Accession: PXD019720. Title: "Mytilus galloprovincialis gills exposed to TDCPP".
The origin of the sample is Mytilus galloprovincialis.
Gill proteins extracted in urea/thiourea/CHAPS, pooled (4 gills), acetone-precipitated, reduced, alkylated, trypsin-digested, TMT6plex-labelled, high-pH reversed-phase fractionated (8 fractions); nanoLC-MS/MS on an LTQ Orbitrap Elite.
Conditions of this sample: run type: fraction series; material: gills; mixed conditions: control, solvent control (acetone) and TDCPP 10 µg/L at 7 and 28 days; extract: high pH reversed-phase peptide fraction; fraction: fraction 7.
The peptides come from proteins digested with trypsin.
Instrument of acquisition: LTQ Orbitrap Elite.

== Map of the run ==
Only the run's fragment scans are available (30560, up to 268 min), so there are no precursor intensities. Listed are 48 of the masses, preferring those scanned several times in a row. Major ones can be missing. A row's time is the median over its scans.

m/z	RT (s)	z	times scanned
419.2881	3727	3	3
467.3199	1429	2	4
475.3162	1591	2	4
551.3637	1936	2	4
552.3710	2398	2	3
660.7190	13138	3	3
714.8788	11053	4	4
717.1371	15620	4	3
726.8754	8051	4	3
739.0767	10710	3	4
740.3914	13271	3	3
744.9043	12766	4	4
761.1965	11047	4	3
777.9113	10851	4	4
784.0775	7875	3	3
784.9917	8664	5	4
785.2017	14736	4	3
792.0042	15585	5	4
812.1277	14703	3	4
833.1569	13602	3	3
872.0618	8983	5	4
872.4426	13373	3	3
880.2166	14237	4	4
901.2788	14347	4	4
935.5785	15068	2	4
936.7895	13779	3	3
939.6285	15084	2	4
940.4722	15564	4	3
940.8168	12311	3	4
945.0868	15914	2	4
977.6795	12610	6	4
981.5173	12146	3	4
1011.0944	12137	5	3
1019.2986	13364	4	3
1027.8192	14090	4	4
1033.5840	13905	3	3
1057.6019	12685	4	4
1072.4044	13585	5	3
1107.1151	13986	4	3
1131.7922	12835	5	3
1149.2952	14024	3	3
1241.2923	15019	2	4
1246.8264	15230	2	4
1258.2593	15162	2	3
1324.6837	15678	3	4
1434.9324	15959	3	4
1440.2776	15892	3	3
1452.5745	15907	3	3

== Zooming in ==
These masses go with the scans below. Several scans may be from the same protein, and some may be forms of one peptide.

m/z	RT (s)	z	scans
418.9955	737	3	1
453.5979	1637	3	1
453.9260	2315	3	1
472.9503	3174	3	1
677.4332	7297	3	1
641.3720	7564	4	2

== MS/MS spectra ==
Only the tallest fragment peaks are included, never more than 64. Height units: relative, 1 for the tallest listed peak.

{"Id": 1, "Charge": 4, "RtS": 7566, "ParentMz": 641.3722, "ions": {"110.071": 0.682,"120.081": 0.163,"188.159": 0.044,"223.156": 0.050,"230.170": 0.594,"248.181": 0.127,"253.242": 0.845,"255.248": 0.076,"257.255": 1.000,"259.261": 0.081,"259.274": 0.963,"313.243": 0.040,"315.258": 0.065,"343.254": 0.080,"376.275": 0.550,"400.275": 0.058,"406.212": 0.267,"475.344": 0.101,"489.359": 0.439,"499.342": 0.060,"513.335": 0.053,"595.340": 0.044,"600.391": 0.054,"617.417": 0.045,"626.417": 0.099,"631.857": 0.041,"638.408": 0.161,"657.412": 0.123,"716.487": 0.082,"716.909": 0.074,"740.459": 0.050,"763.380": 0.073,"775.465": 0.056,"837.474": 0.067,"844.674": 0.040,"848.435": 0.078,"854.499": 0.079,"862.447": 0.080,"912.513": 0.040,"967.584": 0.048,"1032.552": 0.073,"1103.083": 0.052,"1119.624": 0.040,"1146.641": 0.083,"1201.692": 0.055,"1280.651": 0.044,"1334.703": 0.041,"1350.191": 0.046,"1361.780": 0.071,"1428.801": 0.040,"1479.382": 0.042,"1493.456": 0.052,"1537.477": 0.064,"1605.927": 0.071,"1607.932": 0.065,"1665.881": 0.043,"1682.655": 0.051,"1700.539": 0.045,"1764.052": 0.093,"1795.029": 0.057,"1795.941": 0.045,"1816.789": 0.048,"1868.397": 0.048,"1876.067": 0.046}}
Interpretation: [TMT6plex]-LGFEK[TMT6plex]DNVAYINNHLK[TMT6plex] (99%)
From: Transmembrane 9 superfamily member (MGAL_10B019171, A0A8B6BSY8)
Matched peaks: [(110.07, "Imm-H"), (120.08, "Imm-F"), (230.17, "tag ion"), (315.26, "a1"), (343.25, "b1"), (376.28, "y1"), (400.28, "b2"), (489.36, "y2"), (626.42, "y3"), (631.86, "b7++"), (716.91, "b9++"), (740.46, "y4"), (837.47, "y5-NH3"), (854.50, "y5"), (967.58, "y6"), (1201.69, "y8"), (1361.78, "b8")]

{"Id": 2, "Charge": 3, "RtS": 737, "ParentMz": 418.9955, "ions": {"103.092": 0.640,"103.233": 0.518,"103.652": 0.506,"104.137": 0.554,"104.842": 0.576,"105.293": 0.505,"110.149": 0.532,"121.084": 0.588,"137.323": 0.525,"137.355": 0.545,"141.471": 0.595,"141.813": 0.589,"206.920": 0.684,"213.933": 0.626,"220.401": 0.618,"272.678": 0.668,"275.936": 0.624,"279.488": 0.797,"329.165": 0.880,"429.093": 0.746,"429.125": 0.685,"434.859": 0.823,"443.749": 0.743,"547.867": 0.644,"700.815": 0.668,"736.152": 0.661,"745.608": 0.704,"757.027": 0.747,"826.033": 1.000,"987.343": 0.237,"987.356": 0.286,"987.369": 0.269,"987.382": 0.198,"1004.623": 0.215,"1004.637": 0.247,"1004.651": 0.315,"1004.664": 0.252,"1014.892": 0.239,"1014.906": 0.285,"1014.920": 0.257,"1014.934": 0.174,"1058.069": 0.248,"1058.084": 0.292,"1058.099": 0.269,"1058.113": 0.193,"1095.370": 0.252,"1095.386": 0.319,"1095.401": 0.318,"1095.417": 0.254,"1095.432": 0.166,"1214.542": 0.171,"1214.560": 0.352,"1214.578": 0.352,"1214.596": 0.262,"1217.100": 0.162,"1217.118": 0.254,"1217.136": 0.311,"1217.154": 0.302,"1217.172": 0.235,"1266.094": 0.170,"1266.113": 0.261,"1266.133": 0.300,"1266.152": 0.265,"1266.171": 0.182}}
Interpretation: unassigned

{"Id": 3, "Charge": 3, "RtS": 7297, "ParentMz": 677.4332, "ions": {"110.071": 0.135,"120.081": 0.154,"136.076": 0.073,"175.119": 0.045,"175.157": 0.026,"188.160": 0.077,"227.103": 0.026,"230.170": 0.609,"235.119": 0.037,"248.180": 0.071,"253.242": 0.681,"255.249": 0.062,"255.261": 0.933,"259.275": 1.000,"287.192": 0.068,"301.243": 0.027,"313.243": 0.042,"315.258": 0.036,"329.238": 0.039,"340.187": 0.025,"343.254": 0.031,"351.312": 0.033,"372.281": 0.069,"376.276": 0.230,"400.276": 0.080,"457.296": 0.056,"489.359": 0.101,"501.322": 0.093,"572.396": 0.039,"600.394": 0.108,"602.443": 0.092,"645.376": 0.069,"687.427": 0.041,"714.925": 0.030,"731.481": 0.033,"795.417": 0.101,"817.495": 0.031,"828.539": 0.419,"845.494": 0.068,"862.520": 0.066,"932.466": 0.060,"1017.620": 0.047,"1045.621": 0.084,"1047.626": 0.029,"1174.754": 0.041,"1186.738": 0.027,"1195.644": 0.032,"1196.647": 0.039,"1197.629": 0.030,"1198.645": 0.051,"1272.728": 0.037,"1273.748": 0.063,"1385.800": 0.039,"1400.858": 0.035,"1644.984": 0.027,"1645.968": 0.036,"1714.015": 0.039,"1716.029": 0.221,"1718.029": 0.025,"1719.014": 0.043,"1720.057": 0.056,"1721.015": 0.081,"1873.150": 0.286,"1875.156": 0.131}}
Interpretation: [TMT6plex]-GLTVSGTK[TMT6plex]PELLK[TMT6plex] (99%)
From: SAP domain-containing ribonucleoprotein (MGAL_10B071149, A0A8B6HJ30)
Matched peaks: [(230.17, "tag ion"), (287.19, "b1"), (372.28, "a2"), (376.28, "y1"), (400.28, "b2"), (489.36, "y2"), (501.32, "b3"), (572.40, "a4"), (600.39, "b4"), (602.44, "y3"), (687.43, "b5"), (714.93, "b10++"), (731.48, "y4"), (817.50, "a7"), (828.54, "y5"), (845.49, "b7")]

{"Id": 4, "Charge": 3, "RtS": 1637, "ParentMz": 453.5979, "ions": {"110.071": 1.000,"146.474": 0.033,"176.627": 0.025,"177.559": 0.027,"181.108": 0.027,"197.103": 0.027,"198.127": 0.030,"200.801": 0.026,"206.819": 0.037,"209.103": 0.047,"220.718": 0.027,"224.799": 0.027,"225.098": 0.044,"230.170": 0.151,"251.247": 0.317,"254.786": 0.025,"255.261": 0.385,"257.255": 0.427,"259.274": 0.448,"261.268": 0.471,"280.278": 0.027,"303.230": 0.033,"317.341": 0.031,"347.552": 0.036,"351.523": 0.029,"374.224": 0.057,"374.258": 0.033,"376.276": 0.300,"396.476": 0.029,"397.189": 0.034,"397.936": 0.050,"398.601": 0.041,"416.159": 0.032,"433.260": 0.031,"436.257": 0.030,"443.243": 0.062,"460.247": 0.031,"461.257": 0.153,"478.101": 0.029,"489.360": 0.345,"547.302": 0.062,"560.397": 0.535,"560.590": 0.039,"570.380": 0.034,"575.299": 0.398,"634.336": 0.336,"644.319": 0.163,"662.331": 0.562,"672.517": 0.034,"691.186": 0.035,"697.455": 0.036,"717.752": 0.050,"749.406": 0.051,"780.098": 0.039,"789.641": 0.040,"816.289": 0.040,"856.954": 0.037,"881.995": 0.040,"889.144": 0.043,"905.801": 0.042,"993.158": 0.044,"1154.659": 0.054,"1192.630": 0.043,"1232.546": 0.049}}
Interpretation: [TMT6plex]-GSSNSHAIK[TMT6plex] (99%)
From: Small subunit ribosomal protein S5e (MGAL_10B090487, A0A8B6CES0)
Matched peaks: [(110.07, "Imm-H"), (181.11, "HA-CO internal"), (197.10, "SH-CO internal"), (209.10, "HA internal"), (225.10, "SH internal"), (230.17, "tag ion"), (374.22, "b2"), (376.28, "y1"), (433.26, "a3"), (443.24, "b3-H2O"), (461.26, "b3"), (489.36, "y2"), (547.30, "a4"), (560.40, "y3"), (575.30, "b4"), (634.34, "a5"), (644.32, "b5-H2O"), (662.33, "b5"), (697.46, "y4")]

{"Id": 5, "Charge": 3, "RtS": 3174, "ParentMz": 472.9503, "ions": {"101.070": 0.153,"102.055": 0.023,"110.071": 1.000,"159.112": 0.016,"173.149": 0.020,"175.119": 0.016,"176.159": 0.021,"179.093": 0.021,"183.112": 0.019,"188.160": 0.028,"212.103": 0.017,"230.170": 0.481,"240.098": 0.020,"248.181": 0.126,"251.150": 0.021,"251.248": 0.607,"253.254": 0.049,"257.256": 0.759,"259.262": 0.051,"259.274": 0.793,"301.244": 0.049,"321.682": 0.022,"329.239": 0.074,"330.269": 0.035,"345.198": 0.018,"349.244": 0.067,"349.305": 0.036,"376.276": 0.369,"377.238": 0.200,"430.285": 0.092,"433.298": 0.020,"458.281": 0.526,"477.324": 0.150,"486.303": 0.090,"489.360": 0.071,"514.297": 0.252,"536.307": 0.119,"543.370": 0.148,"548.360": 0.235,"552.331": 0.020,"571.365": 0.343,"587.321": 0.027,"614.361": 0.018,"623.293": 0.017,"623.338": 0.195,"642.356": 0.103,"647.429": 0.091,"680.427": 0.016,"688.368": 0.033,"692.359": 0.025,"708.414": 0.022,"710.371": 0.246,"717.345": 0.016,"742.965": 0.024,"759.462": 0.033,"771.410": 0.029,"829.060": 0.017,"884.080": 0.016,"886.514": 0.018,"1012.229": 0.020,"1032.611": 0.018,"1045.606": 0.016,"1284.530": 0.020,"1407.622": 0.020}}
Interpretation: [TMT6plex]-FHQQVATK[TMT6plex] (99%)
From: VHS domain-containing protein (MGAL_10B055244, A0A8B6DJ40)
Matched peaks: [(101.07, "Imm-Q"), (110.07, "Imm-H"), (230.17, "tag ion"), (321.68, "b3++"), (349.24, "a1"), (376.28, "y1"), (377.24, "b1"), (477.32, "y2"), (486.30, "a2"), (514.30, "b2"), (548.36, "y3"), (614.36, "a3"), (642.36, "b3"), (647.43, "y4"), (886.51, "y6-NH3")]

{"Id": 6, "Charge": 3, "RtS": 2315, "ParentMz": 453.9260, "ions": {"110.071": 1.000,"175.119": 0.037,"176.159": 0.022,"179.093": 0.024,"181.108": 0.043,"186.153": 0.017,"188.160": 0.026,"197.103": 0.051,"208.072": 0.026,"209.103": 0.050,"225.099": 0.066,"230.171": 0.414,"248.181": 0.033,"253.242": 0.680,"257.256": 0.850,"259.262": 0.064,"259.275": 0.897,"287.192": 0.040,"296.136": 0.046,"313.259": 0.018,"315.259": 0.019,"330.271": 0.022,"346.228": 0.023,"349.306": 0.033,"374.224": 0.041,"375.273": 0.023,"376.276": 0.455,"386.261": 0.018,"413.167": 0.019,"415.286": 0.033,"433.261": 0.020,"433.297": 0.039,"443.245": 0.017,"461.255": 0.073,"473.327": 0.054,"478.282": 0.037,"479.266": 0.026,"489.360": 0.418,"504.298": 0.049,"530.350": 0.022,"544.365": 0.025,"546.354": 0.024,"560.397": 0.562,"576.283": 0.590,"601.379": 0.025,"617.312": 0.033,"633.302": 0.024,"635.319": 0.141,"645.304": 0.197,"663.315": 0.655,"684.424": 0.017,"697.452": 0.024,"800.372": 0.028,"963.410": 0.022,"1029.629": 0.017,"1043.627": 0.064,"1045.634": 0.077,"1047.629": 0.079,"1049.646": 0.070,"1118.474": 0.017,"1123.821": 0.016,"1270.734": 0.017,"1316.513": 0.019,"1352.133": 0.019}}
Relative to scan 4, the neutral mass is about 0.98 Da heavier. The peaks in common include scan 4's b2, b3, y1, y2, y3 and y4. Moved by the same mass: scan 4's b4 to 576.28, b5 to 663.32.
Interpretation: [TMT6plex]-GSSN[Deamidated]SHAIK[TMT6plex] (99%)
From: Small subunit ribosomal protein S5e (MGAL_10B090487, A0A8B6CES0)
Matched peaks: [(110.07, "Imm-H"), (181.11, "HA-CO internal"), (197.10, "SH-CO internal"), (209.10, "HA internal"), (225.10, "SH internal"), (230.17, "tag ion"), (287.19, "b1"), (296.14, "SHA internal"), (346.23, "a2"), (374.22, "b2"), (376.28, "y1"), (433.26, "a3"), (443.25, "b3-H2O"), (461.26, "b3"), (489.36, "y2"), (560.40, "y3"), (576.28, "b4"), (635.32, "a5"), (645.30, "b5-H2O"), (663.32, "b5"), (697.45, "y4"), (800.37, "b6")]

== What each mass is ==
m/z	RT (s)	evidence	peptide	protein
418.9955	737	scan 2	unlabelled	-
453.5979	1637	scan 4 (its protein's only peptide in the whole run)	[TMT6plex]-GSSNSHAIK[TMT6plex]	Small subunit ribosomal protein S5e (A0A8B6CES0) (rests on one peptide)
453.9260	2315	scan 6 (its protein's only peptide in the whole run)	[TMT6plex]-GSSN[Deamidated]SHAIK[TMT6plex]	Small subunit ribosomal protein S5e (A0A8B6CES0) (rests on one peptide)
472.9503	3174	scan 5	[TMT6plex]-FHQQVATK[TMT6plex]	VHS domain-containing protein (A0A8B6DJ40)
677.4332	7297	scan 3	[TMT6plex]-GLTVSGTK[TMT6plex]PELLK[TMT6plex]	SAP domain-containing ribonucleoprotein (A0A8B6HJ30)
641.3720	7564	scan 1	[TMT6plex]-LGFEK[TMT6plex]DNVAYINNHLK[TMT6plex]	Transmembrane 9 superfamily member (A0A8B6BSY8)